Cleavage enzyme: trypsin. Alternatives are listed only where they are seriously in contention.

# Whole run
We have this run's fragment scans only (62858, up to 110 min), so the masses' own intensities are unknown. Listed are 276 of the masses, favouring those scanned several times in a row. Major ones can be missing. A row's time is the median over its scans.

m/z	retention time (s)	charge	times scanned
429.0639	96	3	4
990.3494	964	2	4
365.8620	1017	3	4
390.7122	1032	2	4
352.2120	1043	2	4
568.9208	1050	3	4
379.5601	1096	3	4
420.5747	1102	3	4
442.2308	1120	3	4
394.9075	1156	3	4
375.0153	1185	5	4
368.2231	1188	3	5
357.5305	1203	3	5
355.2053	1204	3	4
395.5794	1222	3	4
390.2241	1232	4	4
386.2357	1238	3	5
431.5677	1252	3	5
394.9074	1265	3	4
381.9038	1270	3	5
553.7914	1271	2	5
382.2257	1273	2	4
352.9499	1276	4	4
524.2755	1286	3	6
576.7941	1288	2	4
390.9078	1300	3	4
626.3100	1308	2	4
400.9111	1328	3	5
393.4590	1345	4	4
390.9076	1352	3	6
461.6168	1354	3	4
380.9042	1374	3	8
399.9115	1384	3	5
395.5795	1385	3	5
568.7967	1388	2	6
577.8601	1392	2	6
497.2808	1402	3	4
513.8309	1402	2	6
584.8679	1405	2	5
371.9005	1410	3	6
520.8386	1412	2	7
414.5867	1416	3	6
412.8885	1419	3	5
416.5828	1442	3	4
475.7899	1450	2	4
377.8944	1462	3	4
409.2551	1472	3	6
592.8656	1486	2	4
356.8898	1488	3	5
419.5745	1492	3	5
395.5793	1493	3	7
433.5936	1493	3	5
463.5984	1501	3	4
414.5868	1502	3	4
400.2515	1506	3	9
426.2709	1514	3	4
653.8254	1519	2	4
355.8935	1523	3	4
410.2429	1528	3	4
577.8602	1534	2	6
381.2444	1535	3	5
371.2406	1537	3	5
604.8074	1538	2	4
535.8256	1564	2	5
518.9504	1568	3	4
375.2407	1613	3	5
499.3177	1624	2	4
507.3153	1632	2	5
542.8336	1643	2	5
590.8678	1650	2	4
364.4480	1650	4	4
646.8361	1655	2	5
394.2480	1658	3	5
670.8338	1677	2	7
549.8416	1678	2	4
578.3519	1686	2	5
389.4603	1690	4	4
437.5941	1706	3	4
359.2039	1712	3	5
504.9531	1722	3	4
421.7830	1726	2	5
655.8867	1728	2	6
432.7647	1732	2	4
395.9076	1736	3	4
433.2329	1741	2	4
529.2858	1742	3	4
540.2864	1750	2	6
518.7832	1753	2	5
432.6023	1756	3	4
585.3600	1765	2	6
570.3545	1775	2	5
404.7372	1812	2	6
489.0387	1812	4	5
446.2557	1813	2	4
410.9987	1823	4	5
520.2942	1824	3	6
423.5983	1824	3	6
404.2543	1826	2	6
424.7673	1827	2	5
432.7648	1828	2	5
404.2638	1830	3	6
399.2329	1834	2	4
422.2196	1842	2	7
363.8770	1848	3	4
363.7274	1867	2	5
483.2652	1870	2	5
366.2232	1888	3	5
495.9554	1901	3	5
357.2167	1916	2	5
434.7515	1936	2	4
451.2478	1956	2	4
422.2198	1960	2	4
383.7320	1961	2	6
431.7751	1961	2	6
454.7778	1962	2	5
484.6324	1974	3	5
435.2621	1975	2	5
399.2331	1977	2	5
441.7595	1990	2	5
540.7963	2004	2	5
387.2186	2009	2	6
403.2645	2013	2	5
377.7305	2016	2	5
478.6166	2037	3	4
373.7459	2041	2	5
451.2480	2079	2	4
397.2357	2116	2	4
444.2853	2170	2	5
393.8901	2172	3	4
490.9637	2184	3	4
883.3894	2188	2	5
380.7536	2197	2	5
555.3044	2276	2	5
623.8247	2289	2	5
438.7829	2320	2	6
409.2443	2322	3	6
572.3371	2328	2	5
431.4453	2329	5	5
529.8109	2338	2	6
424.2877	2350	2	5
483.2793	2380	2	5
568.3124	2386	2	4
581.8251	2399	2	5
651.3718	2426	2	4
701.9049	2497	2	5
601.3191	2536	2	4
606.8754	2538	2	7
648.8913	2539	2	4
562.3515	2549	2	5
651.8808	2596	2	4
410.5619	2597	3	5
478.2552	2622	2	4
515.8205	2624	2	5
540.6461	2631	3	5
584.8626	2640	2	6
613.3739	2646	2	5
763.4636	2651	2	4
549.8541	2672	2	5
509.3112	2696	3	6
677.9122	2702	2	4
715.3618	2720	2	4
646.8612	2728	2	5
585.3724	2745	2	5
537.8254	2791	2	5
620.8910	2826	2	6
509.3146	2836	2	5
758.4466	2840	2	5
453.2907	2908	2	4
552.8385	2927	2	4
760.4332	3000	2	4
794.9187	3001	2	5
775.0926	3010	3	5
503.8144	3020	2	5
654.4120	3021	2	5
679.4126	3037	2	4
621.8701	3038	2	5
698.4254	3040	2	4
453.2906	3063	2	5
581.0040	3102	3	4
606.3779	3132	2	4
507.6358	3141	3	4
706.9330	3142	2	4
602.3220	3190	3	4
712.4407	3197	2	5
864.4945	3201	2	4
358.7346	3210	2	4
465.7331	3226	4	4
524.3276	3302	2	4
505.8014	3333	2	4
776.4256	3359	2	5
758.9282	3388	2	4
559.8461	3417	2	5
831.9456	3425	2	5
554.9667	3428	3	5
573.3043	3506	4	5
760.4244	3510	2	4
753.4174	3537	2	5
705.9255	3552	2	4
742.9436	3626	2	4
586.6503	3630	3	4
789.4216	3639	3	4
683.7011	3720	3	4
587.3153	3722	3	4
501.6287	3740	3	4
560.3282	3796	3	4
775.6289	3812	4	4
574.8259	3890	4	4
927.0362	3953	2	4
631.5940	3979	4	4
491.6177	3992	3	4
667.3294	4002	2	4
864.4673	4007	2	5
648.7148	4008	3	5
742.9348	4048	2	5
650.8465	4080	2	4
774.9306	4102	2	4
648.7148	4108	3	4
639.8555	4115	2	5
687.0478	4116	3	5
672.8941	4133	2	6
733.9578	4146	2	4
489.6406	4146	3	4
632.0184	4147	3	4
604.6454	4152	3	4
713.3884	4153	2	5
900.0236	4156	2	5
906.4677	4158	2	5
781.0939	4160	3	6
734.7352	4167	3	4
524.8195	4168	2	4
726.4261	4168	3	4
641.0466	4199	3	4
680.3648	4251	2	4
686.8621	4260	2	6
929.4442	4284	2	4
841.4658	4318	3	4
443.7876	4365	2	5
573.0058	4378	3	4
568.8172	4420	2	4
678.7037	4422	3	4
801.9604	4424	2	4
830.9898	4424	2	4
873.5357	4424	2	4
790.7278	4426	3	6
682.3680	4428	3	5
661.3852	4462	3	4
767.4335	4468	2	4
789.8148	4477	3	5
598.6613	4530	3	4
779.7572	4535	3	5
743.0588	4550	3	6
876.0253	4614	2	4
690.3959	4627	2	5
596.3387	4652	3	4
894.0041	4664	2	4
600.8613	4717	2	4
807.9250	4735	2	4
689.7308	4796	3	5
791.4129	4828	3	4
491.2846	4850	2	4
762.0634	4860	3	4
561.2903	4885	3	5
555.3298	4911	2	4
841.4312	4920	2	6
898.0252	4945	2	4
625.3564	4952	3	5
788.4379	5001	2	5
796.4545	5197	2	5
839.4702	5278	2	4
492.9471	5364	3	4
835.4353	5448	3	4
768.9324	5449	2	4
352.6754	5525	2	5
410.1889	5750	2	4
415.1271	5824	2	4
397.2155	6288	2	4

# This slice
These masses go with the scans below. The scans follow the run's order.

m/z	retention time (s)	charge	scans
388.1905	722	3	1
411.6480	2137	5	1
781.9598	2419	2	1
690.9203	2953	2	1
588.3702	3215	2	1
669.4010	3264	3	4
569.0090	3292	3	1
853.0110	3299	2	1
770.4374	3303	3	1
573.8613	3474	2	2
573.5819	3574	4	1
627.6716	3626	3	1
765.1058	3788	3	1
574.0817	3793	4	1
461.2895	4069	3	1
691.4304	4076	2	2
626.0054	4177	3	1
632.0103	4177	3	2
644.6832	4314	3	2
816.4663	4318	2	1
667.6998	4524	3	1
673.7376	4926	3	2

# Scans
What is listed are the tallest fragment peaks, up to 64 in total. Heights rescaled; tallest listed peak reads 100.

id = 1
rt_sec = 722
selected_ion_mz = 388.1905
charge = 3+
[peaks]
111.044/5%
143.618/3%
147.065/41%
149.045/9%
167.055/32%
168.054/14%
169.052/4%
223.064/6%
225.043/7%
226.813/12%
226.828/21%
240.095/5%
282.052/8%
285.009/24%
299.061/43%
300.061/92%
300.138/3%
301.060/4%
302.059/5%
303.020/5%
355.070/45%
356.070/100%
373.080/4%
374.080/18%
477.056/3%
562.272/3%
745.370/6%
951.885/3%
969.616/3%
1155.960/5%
Peak assignments: no ion series assigned
Assignment: unknown

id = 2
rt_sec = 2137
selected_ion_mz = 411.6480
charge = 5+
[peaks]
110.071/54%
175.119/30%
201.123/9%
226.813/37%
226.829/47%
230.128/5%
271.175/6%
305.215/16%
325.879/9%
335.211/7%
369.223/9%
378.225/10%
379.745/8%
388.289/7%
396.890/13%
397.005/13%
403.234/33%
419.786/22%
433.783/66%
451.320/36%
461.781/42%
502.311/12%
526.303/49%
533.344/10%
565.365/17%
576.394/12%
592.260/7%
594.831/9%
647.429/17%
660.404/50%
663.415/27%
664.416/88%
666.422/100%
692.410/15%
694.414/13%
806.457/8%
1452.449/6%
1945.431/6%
Peak assignments: 175.12 y1 +R, 369.22 y3 +PP, 461.78 y8 2+, 526.30 y9 2+ +E, 594.83 y10 2+ +H, 396.89 y10 3+, 433.78 b2 2+ +[TMTpro]-EK[TMTpro], 502.31 b3 2+ +H, 335.21 b3 3+, 378.23 b4 3+ +E, 806.46 y7-NH3, 110.07 imm. H, 305.22 intact tag
Assignment: [TMTpro]-EK[TMTpro]HEVALNRPPR
Confidence: high
Next best: none close

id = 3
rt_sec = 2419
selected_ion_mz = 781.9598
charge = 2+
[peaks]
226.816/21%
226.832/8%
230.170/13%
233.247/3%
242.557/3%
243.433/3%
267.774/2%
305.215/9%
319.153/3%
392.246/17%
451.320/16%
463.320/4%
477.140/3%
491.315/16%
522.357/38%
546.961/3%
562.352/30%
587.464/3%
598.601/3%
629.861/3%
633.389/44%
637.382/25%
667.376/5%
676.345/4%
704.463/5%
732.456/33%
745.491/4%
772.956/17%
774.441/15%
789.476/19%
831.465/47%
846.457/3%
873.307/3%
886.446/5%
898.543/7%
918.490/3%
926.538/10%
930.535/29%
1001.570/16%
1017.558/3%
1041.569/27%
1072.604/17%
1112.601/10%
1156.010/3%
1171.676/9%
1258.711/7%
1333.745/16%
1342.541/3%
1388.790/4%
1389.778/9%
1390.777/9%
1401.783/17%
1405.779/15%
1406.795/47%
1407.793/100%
Peak assignments: 451.32 y1 +K[TMTpro], 522.36 y2 +A, 637.38 y3 +D, 774.44 y4 +H, 831.47 y5 +G, 930.54 y6 +V, 1001.57 y7 +A, 1072.60 y8 +A, 1171.68 y9 +V, 392.25 b1 +[TMTpro]-S, 491.32 b2 +V, 562.35 b3 +A, 633.39 b4 +A, 732.46 b5 +V, 789.48 b6 +G, 926.54 b7 +H, 1041.57 b8 +D, 1112.60 b9 +A, 463.32 a2, 704.46 a5, 898.54 a7, 772.96 parent-H2O 2+, 305.22 intact tag
Assignment: [TMTpro]-SVAAVGHDAK[TMTpro]
Confidence: very high
Next best: none close

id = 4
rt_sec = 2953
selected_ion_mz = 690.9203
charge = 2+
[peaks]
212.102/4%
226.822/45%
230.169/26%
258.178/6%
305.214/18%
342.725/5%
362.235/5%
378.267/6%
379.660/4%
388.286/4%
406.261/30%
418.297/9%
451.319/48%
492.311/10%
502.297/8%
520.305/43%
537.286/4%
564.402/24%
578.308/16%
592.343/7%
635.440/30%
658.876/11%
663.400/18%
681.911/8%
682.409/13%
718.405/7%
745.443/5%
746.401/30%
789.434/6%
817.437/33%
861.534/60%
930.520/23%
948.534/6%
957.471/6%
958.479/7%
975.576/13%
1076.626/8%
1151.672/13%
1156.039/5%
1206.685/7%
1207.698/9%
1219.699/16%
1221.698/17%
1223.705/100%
Peak assignments: 451.32 y1 +K[TMTpro], 564.40 y2 +L, 635.44 y3 +A, 861.53 y5 +PE, 975.58 y6 +N, 406.26 b1 +[TMTpro]-T, 520.31 b2 +N, 746.40 b4 +PE, 817.44 b5 +A, 930.52 b6 +L, 502.30 b2-H2O, 378.27 a1, 492.31 a2, 718.41 a4, 681.91 parent-H2O 2+, 682.41 parent-NH3 2+, 212.10 internal NP, 305.21 intact tag
Assignment: [TMTpro]-TNPEALK[TMTpro]
Confidence: very high
Next best: none close

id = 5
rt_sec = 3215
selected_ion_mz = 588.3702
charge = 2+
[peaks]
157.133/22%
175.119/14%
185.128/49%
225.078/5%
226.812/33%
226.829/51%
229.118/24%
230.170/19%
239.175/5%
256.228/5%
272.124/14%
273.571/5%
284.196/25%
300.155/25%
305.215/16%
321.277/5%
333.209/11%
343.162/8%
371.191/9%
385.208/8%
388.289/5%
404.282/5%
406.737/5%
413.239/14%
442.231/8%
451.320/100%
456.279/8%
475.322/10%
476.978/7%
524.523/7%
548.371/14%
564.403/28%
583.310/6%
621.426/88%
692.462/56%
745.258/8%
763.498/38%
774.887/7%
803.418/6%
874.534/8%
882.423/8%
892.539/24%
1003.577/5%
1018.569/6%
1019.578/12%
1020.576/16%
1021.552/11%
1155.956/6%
Peak assignments: 451.32 y1 +K[TMTpro], 564.40 y2 +L, 621.43 y3 +G, 692.46 y4 +A, 763.50 y5 +A, 892.54 y6 +E, 185.13 b2 +AI, 284.20 b3 +V, 413.24 b4 +E, 874.53 y6-H2O, 157.13 a2, 229.12 internal VE, 272.12 internal EAA, 300.16 internal VEA, 371.19 internal VEAA, 305.22 intact tag
Assignment: AIVEAAGLK[TMTpro]
Confidence: very high
Next best: none close

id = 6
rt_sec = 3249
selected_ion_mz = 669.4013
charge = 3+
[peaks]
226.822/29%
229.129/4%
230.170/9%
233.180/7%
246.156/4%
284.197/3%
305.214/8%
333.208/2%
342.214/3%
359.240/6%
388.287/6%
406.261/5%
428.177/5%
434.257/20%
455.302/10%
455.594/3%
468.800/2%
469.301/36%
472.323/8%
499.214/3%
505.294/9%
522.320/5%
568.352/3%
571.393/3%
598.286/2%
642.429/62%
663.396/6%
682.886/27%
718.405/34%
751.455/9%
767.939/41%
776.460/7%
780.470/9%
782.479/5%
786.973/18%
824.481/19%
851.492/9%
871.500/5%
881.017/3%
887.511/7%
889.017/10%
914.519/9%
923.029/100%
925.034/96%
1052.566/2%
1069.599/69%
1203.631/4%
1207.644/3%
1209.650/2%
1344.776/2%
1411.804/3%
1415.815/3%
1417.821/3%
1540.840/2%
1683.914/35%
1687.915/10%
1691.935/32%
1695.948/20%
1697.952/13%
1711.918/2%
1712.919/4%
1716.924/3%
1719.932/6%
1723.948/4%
Peak assignments: 246.16 y2 +AR, 359.24 y3 +I, 472.32 y4 +L, 571.39 y5 +V, 642.43 y6 +A, 871.50 y8 +ND, 1069.60 y10 +PT, 751.46 y11 2+ +K[TMTpro], 786.97 y12 2+ +A, 434.26 b1 +[TMTpro]-E, 505.29 b2 +A, 469.30 b3 2+ +K[TMTpro], 568.35 b5 2+ +PT, 682.89 b7 2+ +ND, 718.41 b8 2+ +A, 767.94 b9 2+ +V, 824.48 b10 2+ +L, 881.02 b11 2+ +I, 229.13 y2-NH3, 342.21 y3-NH3, 455.30 y4-NH3, 1052.57 y10-NH3, 406.26 a1, 663.40 parent-H2O 3+, 284.20 internal AVL, 428.18 internal PTND, 499.21 internal PTNDA, 598.29 internal PTNDAV, 305.21 intact tag
Assignment: [TMTpro]-EAK[TMTpro]PTNDAVLIAR
Confidence: very high
Next best: none close

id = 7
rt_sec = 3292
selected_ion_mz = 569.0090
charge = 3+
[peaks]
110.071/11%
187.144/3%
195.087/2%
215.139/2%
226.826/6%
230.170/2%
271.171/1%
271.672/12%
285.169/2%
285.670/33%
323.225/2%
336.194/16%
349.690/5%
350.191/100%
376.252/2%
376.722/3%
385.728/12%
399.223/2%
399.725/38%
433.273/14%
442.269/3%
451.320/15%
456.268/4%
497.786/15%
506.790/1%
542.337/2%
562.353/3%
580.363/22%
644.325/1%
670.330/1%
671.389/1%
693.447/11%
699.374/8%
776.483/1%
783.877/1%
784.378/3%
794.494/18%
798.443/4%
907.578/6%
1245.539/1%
Peak assignments: 451.32 y1 +K[TMTpro], 580.36 y2 +E, 693.45 y3 +I, 794.49 y4 +T, 907.58 y5 +I, 376.25 b1 +[TMTpro]-A, 433.27 b2 +G, 285.67 b3 2+ +H, 699.37 b4 +E, 350.19 b4 2+, 798.44 b5 +V, 399.73 b5 2+, 456.27 b6 2+ +I, 506.79 b7 2+ +T, 562.35 y2-H2O, 776.48 y4-H2O, 497.79 b7-H2O 2+, 542.34 a3, 187.14 internal IT-CO, 195.09 internal GH, 215.14 internal IT, 110.07 imm. H
Assignment: [TMTpro]-AGHEVITIEK[TMTpro]
Confidence: very high
Next best: none close

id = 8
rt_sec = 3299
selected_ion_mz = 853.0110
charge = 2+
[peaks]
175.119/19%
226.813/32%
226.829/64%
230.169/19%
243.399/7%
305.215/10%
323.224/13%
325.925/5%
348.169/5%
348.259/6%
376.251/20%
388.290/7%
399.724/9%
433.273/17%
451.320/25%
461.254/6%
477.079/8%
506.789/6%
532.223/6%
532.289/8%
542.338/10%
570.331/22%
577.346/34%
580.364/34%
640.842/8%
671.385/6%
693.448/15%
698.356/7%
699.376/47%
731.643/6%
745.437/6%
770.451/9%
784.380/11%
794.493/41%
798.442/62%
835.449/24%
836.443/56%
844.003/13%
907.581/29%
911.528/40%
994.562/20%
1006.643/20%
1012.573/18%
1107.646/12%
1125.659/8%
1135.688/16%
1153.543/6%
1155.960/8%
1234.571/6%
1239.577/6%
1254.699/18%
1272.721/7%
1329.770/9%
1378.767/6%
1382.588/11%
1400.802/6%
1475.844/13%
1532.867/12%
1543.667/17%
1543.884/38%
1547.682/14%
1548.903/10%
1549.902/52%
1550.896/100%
Same neutral mass as scan 7, in a different charge state and at about the same time. Shared peaks include scan 7's b5, b5 2+, b7 2+, y1, y2, y3, y4 and y5.
Peak assignments: 451.32 y1 +K[TMTpro], 580.36 y2 +E, 693.45 y3 +I, 794.49 y4 +T, 907.58 y5 +I, 1006.64 y6 +V, 1135.69 y7 +E, 1329.77 y9 +GH, 376.25 b1 +[TMTpro]-A, 433.27 b2 +G, 570.33 b3 +H, 699.38 b4 +E, 798.44 b5 +V, 399.72 b5 2+, 911.53 b6 +I, 1012.57 b7 +T, 506.79 b7 2+, 1125.66 b8 +I, 1254.70 b9 +E, 994.56 b7-H2O, 1107.65 b8-H2O, 348.26 a1, 542.34 a3, 770.45 a5, 844.00 parent-H2O 2+, 305.22 intact tag
Assignment: [TMTpro]-AGHEVITIEK[TMTpro]
Confidence: very high
Next best: none close

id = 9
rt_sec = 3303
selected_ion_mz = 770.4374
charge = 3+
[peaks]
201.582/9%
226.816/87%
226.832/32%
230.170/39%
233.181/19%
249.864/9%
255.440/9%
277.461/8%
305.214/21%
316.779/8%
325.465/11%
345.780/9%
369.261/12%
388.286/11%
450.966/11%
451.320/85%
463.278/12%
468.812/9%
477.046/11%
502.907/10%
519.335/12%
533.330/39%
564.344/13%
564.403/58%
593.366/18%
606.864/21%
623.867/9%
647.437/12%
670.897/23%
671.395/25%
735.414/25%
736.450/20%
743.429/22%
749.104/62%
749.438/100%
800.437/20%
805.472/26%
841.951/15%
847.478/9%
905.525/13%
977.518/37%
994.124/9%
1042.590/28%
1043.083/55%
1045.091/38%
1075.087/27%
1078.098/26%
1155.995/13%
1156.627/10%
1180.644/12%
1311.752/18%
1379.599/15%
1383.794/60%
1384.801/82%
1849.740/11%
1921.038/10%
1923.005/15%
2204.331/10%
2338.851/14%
Peak assignments: 451.32 y1 +K[TMTpro], 564.40 y2 +L, 369.26 b1 2+ +[TMTpro]-K[TMTpro], 468.81 b3 2+ +QA, 533.33 b4 2+ +E, 606.86 b5 2+ +F, 670.90 b6 2+ +Q, 735.41 b7 2+ +E, 647.44 y3-CH4SO, 905.53 y5-CH4SO, 1180.64 y7-CH4SO, 749.10 parent-CH4SO 3+, 305.21 intact tag, 671.40 b6 2+ M+1, 749.44 parent-CH4SO 3+ M+1
Assignment: [TMTpro]-K[TMTpro]QAEFQEEM[Oxidation]LK[TMTpro]
Confidence: very high
Next best: none close

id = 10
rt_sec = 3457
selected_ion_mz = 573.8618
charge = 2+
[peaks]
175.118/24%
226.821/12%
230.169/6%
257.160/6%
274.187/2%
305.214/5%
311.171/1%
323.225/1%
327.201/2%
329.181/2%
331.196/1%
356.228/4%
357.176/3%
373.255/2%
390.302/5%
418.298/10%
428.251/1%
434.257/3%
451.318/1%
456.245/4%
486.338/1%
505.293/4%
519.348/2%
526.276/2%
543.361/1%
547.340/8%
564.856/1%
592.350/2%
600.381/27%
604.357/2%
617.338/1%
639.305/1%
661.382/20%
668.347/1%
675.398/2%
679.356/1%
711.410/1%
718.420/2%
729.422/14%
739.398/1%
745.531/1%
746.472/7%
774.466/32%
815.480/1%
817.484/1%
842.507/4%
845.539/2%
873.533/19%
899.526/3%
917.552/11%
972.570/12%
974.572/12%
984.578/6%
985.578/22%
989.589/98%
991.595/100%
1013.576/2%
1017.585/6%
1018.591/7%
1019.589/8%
Peak assignments: 175.12 y1 +R, 274.19 y2 +V, 373.26 y3 +V, 486.34 y4 +I, 543.36 y5 +G, 600.38 y6 +G, 729.42 y7 +E, 418.30 b1 +[TMTpro]-I, 547.34 b2 +E, 604.36 b3 +G, 661.38 b4 +G, 774.47 b5 +I, 873.53 b6 +V, 257.16 y2-NH3, 356.23 y3-NH3, 711.41 y7-H2O, 390.30 a1, 519.35 a2, 746.47 a5, 845.54 a6, 564.86 parent-H2O 2+, 327.20 internal GGIV, 357.18 internal EGGI, 305.21 intact tag
Assignment: [TMTpro]-IEGGIVVR
Confidence: very high
Next best: none close

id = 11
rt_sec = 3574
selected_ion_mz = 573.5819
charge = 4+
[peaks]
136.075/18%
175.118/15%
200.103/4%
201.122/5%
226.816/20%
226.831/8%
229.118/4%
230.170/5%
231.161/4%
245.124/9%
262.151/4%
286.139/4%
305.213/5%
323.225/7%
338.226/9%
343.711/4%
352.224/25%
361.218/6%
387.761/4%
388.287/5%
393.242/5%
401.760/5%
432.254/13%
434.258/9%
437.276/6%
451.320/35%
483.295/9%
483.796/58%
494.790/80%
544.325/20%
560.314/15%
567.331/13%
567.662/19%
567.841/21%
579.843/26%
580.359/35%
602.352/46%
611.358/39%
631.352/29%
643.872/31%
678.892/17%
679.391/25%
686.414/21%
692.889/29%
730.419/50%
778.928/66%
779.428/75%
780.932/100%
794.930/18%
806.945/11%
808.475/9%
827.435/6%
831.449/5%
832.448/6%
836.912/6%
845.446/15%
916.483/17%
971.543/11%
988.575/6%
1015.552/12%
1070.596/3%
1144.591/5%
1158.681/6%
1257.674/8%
Peak assignments: 451.32 y1 +K[TMTpro], 580.36 y2 +E, 808.48 y4 +EV, 1070.60 y6 +YV, 483.80 b3 2+ +[TMTpro]-K[TMTpro]ND, 567.84 b5 2+ +PA, 611.36 b6 2+ +S, 692.89 b7 2+ +Y, 806.95 b9 2+ +VE, 602.35 b6-H2O 2+, 136.08 imm. Y, 305.21 intact tag
Assignment: [TMTpro]-K[TMTpro]NDPASYVEVEK[TMTpro]
Confidence: very high
Next best: none close
Probably co-isolated: [TMTpro]-RIEVADVAQAVSR (3+), giving 175.12 y1, 262.15 y2, 361.22 y3, 432.25 y4, 560.31 y5, 631.35 y6, 730.42 y7, 845.45 y8, 916.48 y9, 988.58 b6, 1015.55 y10, 1144.59 y11, 1158.68 b8, 1257.67 y12

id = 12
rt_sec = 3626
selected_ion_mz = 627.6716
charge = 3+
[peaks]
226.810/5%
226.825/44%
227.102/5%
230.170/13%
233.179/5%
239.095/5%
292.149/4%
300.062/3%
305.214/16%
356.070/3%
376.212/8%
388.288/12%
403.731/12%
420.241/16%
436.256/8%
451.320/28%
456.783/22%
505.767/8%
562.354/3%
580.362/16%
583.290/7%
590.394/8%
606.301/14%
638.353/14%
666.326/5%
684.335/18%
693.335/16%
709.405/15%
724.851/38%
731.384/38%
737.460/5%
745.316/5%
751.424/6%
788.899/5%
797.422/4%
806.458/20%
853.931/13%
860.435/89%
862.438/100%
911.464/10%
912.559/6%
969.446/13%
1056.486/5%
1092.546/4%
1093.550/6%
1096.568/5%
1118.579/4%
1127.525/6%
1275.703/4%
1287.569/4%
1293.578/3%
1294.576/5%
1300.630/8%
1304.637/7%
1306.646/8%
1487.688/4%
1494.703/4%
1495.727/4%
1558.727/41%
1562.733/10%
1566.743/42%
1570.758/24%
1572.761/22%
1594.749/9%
Peak assignments: 451.32 y1 +K[TMTpro], 912.56 y5, 456.78 y5 2+, 1275.70 y8 +SFE, 638.35 y8 2+, 731.38 y10 2+ +GE, 420.24 b1 +[TMTpro]-D, 606.30 b3 +GE, 693.34 b4 +S, 969.45 b6 +FE, 1056.49 b7 +S, 1127.53 b8 +A, 590.39 y2-NH3, 737.46 y3-NH3, 305.21 intact tag
Assignment: [TMTpro]-DGESFESAFRK[TMTpro]
Confidence: very high
Next best: none close

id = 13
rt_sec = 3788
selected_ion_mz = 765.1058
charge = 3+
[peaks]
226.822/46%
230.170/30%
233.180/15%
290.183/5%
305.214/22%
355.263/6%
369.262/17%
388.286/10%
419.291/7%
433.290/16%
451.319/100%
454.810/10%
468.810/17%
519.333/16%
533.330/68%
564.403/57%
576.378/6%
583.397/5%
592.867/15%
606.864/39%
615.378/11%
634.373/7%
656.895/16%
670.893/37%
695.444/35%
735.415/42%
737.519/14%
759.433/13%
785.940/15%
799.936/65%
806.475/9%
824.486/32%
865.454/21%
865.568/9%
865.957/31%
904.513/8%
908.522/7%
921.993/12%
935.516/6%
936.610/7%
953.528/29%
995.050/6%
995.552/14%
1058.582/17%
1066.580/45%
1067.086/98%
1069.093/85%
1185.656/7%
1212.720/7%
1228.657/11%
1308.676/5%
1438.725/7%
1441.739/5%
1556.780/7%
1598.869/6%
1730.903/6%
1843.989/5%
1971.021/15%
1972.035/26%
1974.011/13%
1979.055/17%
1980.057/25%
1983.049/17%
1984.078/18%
Relative to scan 9, this peptide measures about 15.99 Da lighter. Shared peaks include that scan's b1 2+, b3 2+, b4 2+, b5 2+, b6 2+, b7 2+, y1 and y2.
Peak assignments: 451.32 y1 +K[TMTpro], 564.40 y2 +L, 695.44 y3 +M, 824.49 y4 +E, 953.53 y5 +E, 1228.66 y7 +FQ, 1556.78 y10 +QAE, 737.52 b1 +[TMTpro]-K[TMTpro], 369.26 b1 2+, 865.57 b2 +Q, 433.29 b2 2+, 936.61 b3 +A, 468.81 b3 2+, 533.33 b4 2+ +E, 1212.72 b5 +F, 606.86 b5 2+, 670.89 b6 2+ +Q, 735.42 b7 2+ +E, 1598.87 b8 +E, 799.94 b8 2+, 865.45 b9 2+ +M, 921.99 b10 2+ +L, 806.48 y4-H2O, 935.52 y5-H2O, 759.43 parent-NH3 3+, 305.21 intact tag, 865.96 b9 2+ M+1
Assignment: [TMTpro]-K[TMTpro]QAEFQEEMLK[TMTpro]
Confidence: very high
Next best: none close

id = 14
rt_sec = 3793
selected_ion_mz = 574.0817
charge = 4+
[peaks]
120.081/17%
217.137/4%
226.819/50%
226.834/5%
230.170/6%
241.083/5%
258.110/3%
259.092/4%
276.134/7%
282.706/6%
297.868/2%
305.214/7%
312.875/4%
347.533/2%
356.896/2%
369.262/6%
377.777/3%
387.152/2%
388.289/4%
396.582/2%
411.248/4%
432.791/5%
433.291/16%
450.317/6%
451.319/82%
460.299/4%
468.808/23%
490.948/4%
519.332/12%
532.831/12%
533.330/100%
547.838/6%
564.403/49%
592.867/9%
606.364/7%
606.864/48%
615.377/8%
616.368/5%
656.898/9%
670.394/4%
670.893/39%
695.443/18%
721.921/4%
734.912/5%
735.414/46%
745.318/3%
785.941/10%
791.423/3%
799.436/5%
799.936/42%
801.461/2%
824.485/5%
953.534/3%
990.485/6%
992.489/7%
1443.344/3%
Same neutral mass as scan 13, in a different charge state and at about the same time. The peaks in common include that scan's b6 2+, b7 2+, b8 2+, y1, y2, y3, y4 and y5.
Peak assignments: 451.32 y1 +K[TMTpro], 564.40 y2 +L, 282.71 y2 2+, 695.44 y3 +M, 824.49 y4 +E, 953.53 y5 +E, 369.26 b1 2+ +[TMTpro]-K[TMTpro], 433.29 b2 2+ +Q, 468.81 b3 2+ +A, 533.33 b4 2+ +E, 606.86 b5 2+ +F, 670.89 b6 2+ +Q, 735.41 b7 2+ +E, 799.94 b8 2+ +E, 460.30 b3-NH3 2+, 791.42 b8-NH3 2+, 241.08 internal EE-H2O, 258.11 internal QE, 259.09 internal EE, 276.13 internal FQ, 387.15 internal QEE, 120.08 imm. F, 305.21 intact tag
Assignment: [TMTpro]-K[TMTpro]QAEFQEEMLK[TMTpro]
Confidence: very high
Next best: none close

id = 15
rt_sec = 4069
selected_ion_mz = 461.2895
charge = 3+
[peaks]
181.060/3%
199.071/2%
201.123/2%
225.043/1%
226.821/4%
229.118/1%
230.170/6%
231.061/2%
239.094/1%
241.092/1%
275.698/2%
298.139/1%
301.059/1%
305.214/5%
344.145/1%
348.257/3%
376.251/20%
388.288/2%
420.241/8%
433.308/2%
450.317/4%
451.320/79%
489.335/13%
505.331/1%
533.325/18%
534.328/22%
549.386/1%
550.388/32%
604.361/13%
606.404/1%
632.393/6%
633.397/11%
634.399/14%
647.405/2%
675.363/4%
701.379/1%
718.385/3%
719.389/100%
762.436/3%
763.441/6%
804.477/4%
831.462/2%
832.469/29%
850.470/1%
Peak assignments: 451.32 y1 +K[TMTpro], 550.39 y2 +V, 275.70 y2 2+, 376.25 b1 +[TMTpro]-A, 489.34 b2 +I, 604.36 b3 +D, 719.39 b4 +D, 832.47 b5 +L, 433.31 y1-H2O, 701.38 b4-H2O, 348.26 a1, 804.48 a5, 201.12 internal ID-CO, 229.12 internal ID, 231.06 internal DD, 344.15 internal IDD, 305.21 intact tag
Assignment: [TMTpro]-AIDDLVK[TMTpro]
Confidence: low
Next best: [TMTpro]-ALDDLVK[TMTpro] [very low]
Mass alone cannot separate the I and L versions.

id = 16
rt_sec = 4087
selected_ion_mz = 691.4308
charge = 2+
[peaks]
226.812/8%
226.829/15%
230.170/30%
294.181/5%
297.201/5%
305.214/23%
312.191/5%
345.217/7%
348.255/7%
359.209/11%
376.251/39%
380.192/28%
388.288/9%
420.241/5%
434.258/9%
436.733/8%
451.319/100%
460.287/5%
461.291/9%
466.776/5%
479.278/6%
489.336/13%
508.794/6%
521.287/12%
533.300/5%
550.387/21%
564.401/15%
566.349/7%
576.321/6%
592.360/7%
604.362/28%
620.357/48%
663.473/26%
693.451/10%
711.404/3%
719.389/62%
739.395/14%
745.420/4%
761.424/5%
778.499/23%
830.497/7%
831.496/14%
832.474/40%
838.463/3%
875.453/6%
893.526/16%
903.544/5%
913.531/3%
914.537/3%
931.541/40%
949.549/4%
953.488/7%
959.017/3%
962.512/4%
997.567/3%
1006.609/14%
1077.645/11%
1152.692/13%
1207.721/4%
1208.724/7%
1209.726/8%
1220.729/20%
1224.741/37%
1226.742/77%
Peak assignments: 451.32 y1 +K[TMTpro], 550.39 y2 +V, 663.47 y3 +L, 778.50 y4 +D, 893.53 y5 +D, 1006.61 y6 +I, 376.25 b1 +[TMTpro]-A, 489.34 b2 +I, 604.36 b3 +D, 719.39 b4 +D, 832.47 b5 +L, 931.54 b6 +V, 913.53 b6-H2O, 348.26 a1, 903.54 a6, 305.21 intact tag, 914.54 b6-H2O M+1
Assignment: [TMTpro]-AIDDLVK[TMTpro]
Confidence: moderate
Next best: [TMTpro]-ALDDLVK[TMTpro] [very low]
Mass alone cannot separate the I and L versions.

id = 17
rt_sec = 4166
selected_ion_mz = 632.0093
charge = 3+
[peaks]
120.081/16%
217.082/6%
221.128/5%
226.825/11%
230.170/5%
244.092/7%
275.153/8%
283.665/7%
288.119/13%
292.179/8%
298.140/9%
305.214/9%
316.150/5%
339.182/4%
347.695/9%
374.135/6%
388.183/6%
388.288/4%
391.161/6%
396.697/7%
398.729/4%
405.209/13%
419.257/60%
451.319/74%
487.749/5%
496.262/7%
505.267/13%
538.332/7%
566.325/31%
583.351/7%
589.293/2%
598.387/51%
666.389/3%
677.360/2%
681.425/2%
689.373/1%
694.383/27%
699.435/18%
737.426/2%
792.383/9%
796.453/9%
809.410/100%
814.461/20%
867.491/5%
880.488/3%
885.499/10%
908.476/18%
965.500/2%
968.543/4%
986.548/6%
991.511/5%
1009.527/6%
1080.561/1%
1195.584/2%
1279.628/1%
Peak assignments: 451.32 y1 +K[TMTpro], 598.39 y2 +F, 699.44 y3 +T, 814.46 y4 +D, 885.50 y5 +A, 986.55 y6 +T, 419.26 b1 +[TMTpro]-N, 566.33 b2 +F, 694.38 b3 +Q, 809.41 b4 +D, 908.48 b5 +V, 1009.53 b6 +T, 1080.56 b7 +A, 1195.58 b8 +D, 681.43 y3-H2O, 796.45 y4-H2O, 398.73 y4-H2O 2+, 867.49 y5-H2O, 968.54 y6-H2O, 677.36 b3-NH3, 792.38 b4-NH3, 991.51 b6-H2O, 538.33 a2, 666.39 a3, 880.49 a5, 217.08 internal DT, 244.09 internal QD, 288.12 internal TAD, 298.14 internal DVT-H2O, 316.15 internal DVT, 391.16 internal FQD, 120.08 imm. F, 305.21 intact tag
Assignment: [TMTpro]-NFQDVTADTFK[TMTpro]
Confidence: very high
Next best: none close

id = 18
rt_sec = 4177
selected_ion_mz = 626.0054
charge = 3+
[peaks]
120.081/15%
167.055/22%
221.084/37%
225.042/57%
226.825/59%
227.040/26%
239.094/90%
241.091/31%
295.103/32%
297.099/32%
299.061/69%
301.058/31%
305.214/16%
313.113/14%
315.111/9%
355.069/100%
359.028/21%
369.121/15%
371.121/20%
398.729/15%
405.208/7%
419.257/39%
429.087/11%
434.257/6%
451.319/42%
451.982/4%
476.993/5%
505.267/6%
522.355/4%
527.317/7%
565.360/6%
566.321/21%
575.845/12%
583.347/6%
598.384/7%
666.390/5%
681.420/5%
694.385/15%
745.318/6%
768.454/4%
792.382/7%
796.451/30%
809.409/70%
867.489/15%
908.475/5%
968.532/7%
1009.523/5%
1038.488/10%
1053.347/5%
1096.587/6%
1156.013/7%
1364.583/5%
Against scan 17, this peptide measures about 18.01 Da lighter. Recurring here: that scan's b1, b2, b3, b4, b5, b6, y1 and y2. Shifted by that mass: that scan's y3 to 681.42, y4 to 796.45, y5 to 867.49, y6 to 968.53.
Peak assignments: 451.32 y1 +K[TMTpro], 598.38 y2 +F, 681.42 y3 +T[Dehydrated], 796.45 y4 +D, 398.73 y4 2+, 867.49 y5 +A, 968.53 y6 +T, 419.26 b1 +[TMTpro]-N, 566.32 b2 +F, 694.39 b3 +Q, 809.41 b4 +D, 908.48 b5 +V, 1009.52 b6 +T, 792.38 b4-NH3, 666.39 a3, 120.08 imm. F, 305.21 intact tag
Assignment: [TMTpro]-NFQDVTADT[Dehydrated]FK[TMTpro]
Confidence: moderate
Next best: [TMTpro]-NFQDVTAD[Dehydrated]TFK[TMTpro] [very low]
The peaks do not settle the modification site.

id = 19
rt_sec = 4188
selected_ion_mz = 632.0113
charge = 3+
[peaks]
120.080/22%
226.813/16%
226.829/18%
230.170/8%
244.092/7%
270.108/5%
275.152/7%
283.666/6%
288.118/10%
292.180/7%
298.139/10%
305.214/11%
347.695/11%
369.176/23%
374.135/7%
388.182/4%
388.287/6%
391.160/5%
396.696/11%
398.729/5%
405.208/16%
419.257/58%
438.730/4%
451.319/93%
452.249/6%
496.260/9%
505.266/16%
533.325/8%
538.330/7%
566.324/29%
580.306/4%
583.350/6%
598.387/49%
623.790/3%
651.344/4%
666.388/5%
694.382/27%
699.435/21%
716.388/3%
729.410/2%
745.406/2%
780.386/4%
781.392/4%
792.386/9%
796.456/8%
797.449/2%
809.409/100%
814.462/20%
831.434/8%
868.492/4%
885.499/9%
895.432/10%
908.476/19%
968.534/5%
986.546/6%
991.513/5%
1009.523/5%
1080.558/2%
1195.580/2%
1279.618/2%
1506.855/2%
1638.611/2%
Same precursor as scan 17 and at about the same time. Recurring here: scan 17's b7, b8, y1, y2, y3, y4, y5 and y6.
Peak assignments: 451.32 y1 +K[TMTpro], 598.39 y2 +F, 699.44 y3 +T, 814.46 y4 +D, 885.50 y5 +A, 986.55 y6 +T, 419.26 b1 +[TMTpro]-N, 566.32 b2 +F, 694.38 b3 +Q, 809.41 b4 +D, 908.48 b5 +V, 1009.52 b6 +T, 1080.56 b7 +A, 1195.58 b8 +D, 796.46 y4-H2O, 398.73 y4-H2O 2+, 968.53 y6-H2O, 792.39 b4-NH3, 991.51 b6-H2O, 1279.62 b9-NH3, 538.33 a2, 666.39 a3, 244.09 internal QD, 270.11 internal TAD-H2O, 288.12 internal TAD, 391.16 internal FQD, 120.08 imm. F, 305.21 intact tag
Assignment: [TMTpro]-NFQDVTADTFK[TMTpro]
Confidence: very high
Next best: none close

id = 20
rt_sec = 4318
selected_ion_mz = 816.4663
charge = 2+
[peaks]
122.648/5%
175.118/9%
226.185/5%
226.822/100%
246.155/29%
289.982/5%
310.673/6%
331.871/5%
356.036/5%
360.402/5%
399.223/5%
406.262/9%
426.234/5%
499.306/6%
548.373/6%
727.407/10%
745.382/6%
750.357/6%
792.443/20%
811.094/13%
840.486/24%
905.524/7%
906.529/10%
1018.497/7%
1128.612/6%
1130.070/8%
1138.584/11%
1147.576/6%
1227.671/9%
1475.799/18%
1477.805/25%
Peak assignments: 175.12 y1 +R, 246.16 y2 +A, 727.41 y7, 840.49 y8 +I, 406.26 b1 +[TMTpro]-T, 792.44 b5, 905.52 b6 +I
Assignment: [TMTpro]-TVTADIPIVGDAR
Confidence: high
Next best: none close

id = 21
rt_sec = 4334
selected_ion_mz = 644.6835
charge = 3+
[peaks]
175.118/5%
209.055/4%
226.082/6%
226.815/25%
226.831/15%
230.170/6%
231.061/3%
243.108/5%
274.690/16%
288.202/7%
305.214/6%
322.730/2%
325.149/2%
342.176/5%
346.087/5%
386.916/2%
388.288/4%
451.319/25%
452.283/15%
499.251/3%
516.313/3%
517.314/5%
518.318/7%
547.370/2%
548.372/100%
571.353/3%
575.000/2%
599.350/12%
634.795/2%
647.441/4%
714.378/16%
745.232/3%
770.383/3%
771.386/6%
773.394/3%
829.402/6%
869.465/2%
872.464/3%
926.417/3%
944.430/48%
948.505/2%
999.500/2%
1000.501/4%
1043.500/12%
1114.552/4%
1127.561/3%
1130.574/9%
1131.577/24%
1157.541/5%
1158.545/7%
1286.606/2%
Peak assignments: 451.32 y1 +K[TMTpro], 548.37 y2 +P, 274.69 y2 2+, 647.44 y3 +V, 452.28 b1 +[TMTpro]-F, 599.35 b2 +F, 714.38 b3 +D, 829.40 b4 +N[Deamidated], 944.43 b5 +D, 1043.50 b6 +V, 1157.54 b7 +N, 926.42 b5-H2O, 571.35 a2, 231.06 internal DN[Deamidated], 243.11 internal NQ, 342.18 internal VNQ, 346.09 internal DN[Deamidated]D, 305.21 intact tag, 1158.55 b7 M+1
Assignment: [TMTpro]-FFDN[Deamidated]DVNQVPK[TMTpro]
Confidence: very high
Next best: none close

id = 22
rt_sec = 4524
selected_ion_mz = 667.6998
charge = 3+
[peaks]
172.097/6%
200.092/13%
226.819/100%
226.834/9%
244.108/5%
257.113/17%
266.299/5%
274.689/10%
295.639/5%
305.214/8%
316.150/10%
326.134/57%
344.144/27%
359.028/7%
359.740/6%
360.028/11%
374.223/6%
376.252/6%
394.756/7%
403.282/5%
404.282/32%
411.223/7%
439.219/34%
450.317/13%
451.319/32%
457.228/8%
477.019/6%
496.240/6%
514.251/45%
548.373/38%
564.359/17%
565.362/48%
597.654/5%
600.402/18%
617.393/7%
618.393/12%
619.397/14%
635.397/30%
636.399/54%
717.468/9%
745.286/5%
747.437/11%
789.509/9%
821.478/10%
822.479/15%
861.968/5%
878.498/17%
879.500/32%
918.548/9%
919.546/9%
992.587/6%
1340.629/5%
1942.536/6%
Peak assignments: 451.32 y1 +K[TMTpro], 548.37 y2 +P, 274.69 y2 2+, 404.28 b1 +[TMTpro]-V, 600.40 b3 +PV, 747.44 b4 +M[Oxidation], 1340.63 b9, 305.21 intact tag
Assignment: [TMTpro]-VPVM[Oxidation]FDSEDLPK[TMTpro]
Confidence: very high
Next best: none close

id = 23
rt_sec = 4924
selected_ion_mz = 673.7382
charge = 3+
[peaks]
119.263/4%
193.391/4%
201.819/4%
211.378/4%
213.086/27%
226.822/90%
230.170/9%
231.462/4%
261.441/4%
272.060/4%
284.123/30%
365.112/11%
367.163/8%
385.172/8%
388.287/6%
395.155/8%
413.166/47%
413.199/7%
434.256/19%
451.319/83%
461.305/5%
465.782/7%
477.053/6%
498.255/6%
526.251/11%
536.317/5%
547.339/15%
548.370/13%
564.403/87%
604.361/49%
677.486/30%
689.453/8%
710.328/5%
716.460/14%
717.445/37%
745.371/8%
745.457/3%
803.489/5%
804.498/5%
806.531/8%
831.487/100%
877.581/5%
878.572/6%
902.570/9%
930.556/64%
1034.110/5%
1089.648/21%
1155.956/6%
Peak assignments: 451.32 y1 +K[TMTpro], 564.40 y2 +I, 677.49 y3 +I, 806.53 y4 +E, 1089.65 y7 +PDA, 434.26 b1 +[TMTpro]-E, 547.34 b2 +L, 604.36 b3 +G, 717.45 b4 +L, 831.49 b5 +N, 930.56 b6 +V, 536.32 y7-H2O 2+, 689.45 a4, 803.49 a5, 213.09 internal PD, 284.12 internal PDA, 413.17 internal PDAE, 526.25 internal PDAEI
Assignment: [TMTpro]-ELGLNVPDAEIIK[TMTpro]
Confidence: very high
Next best: none close

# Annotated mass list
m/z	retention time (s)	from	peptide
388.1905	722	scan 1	not assigned
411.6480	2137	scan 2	[TMTpro]-EK[TMTpro]HEVALNRPPR
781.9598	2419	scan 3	[TMTpro]-SVAAVGHDAK[TMTpro]
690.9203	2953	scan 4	[TMTpro]-TNPEALK[TMTpro]
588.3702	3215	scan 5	AIVEAAGLK[TMTpro]
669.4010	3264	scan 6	[TMTpro]-EAK[TMTpro]PTNDAVLIAR
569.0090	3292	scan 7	[TMTpro]-AGHEVITIEK[TMTpro]
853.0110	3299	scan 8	[TMTpro]-AGHEVITIEK[TMTpro]
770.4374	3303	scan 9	[TMTpro]-K[TMTpro]QAEFQEEM[Oxidation]LK[TMTpro]
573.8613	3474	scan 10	[TMTpro]-IEGGIVVR
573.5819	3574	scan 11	[TMTpro]-K[TMTpro]NDPASYVEVEK[TMTpro]
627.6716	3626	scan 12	[TMTpro]-DGESFESAFRK[TMTpro]
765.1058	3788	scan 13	[TMTpro]-K[TMTpro]QAEFQEEMLK[TMTpro]
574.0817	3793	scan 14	[TMTpro]-K[TMTpro]QAEFQEEMLK[TMTpro]
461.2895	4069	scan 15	[TMTpro]-AIDDLVK[TMTpro] (I or L uncertain)
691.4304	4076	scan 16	[TMTpro]-AIDDLVK[TMTpro] (I or L uncertain)
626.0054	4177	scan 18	[TMTpro]-NFQDVTADT[Dehydrated]FK[TMTpro] (site uncertain)
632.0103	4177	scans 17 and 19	[TMTpro]-NFQDVTADTFK[TMTpro]
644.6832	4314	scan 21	[TMTpro]-FFDN[Deamidated]DVNQVPK[TMTpro]
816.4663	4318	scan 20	[TMTpro]-TVTADIPIVGDAR
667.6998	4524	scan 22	[TMTpro]-VPVM[Oxidation]FDSEDLPK[TMTpro]
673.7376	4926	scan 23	[TMTpro]-ELGLNVPDAEIIK[TMTpro]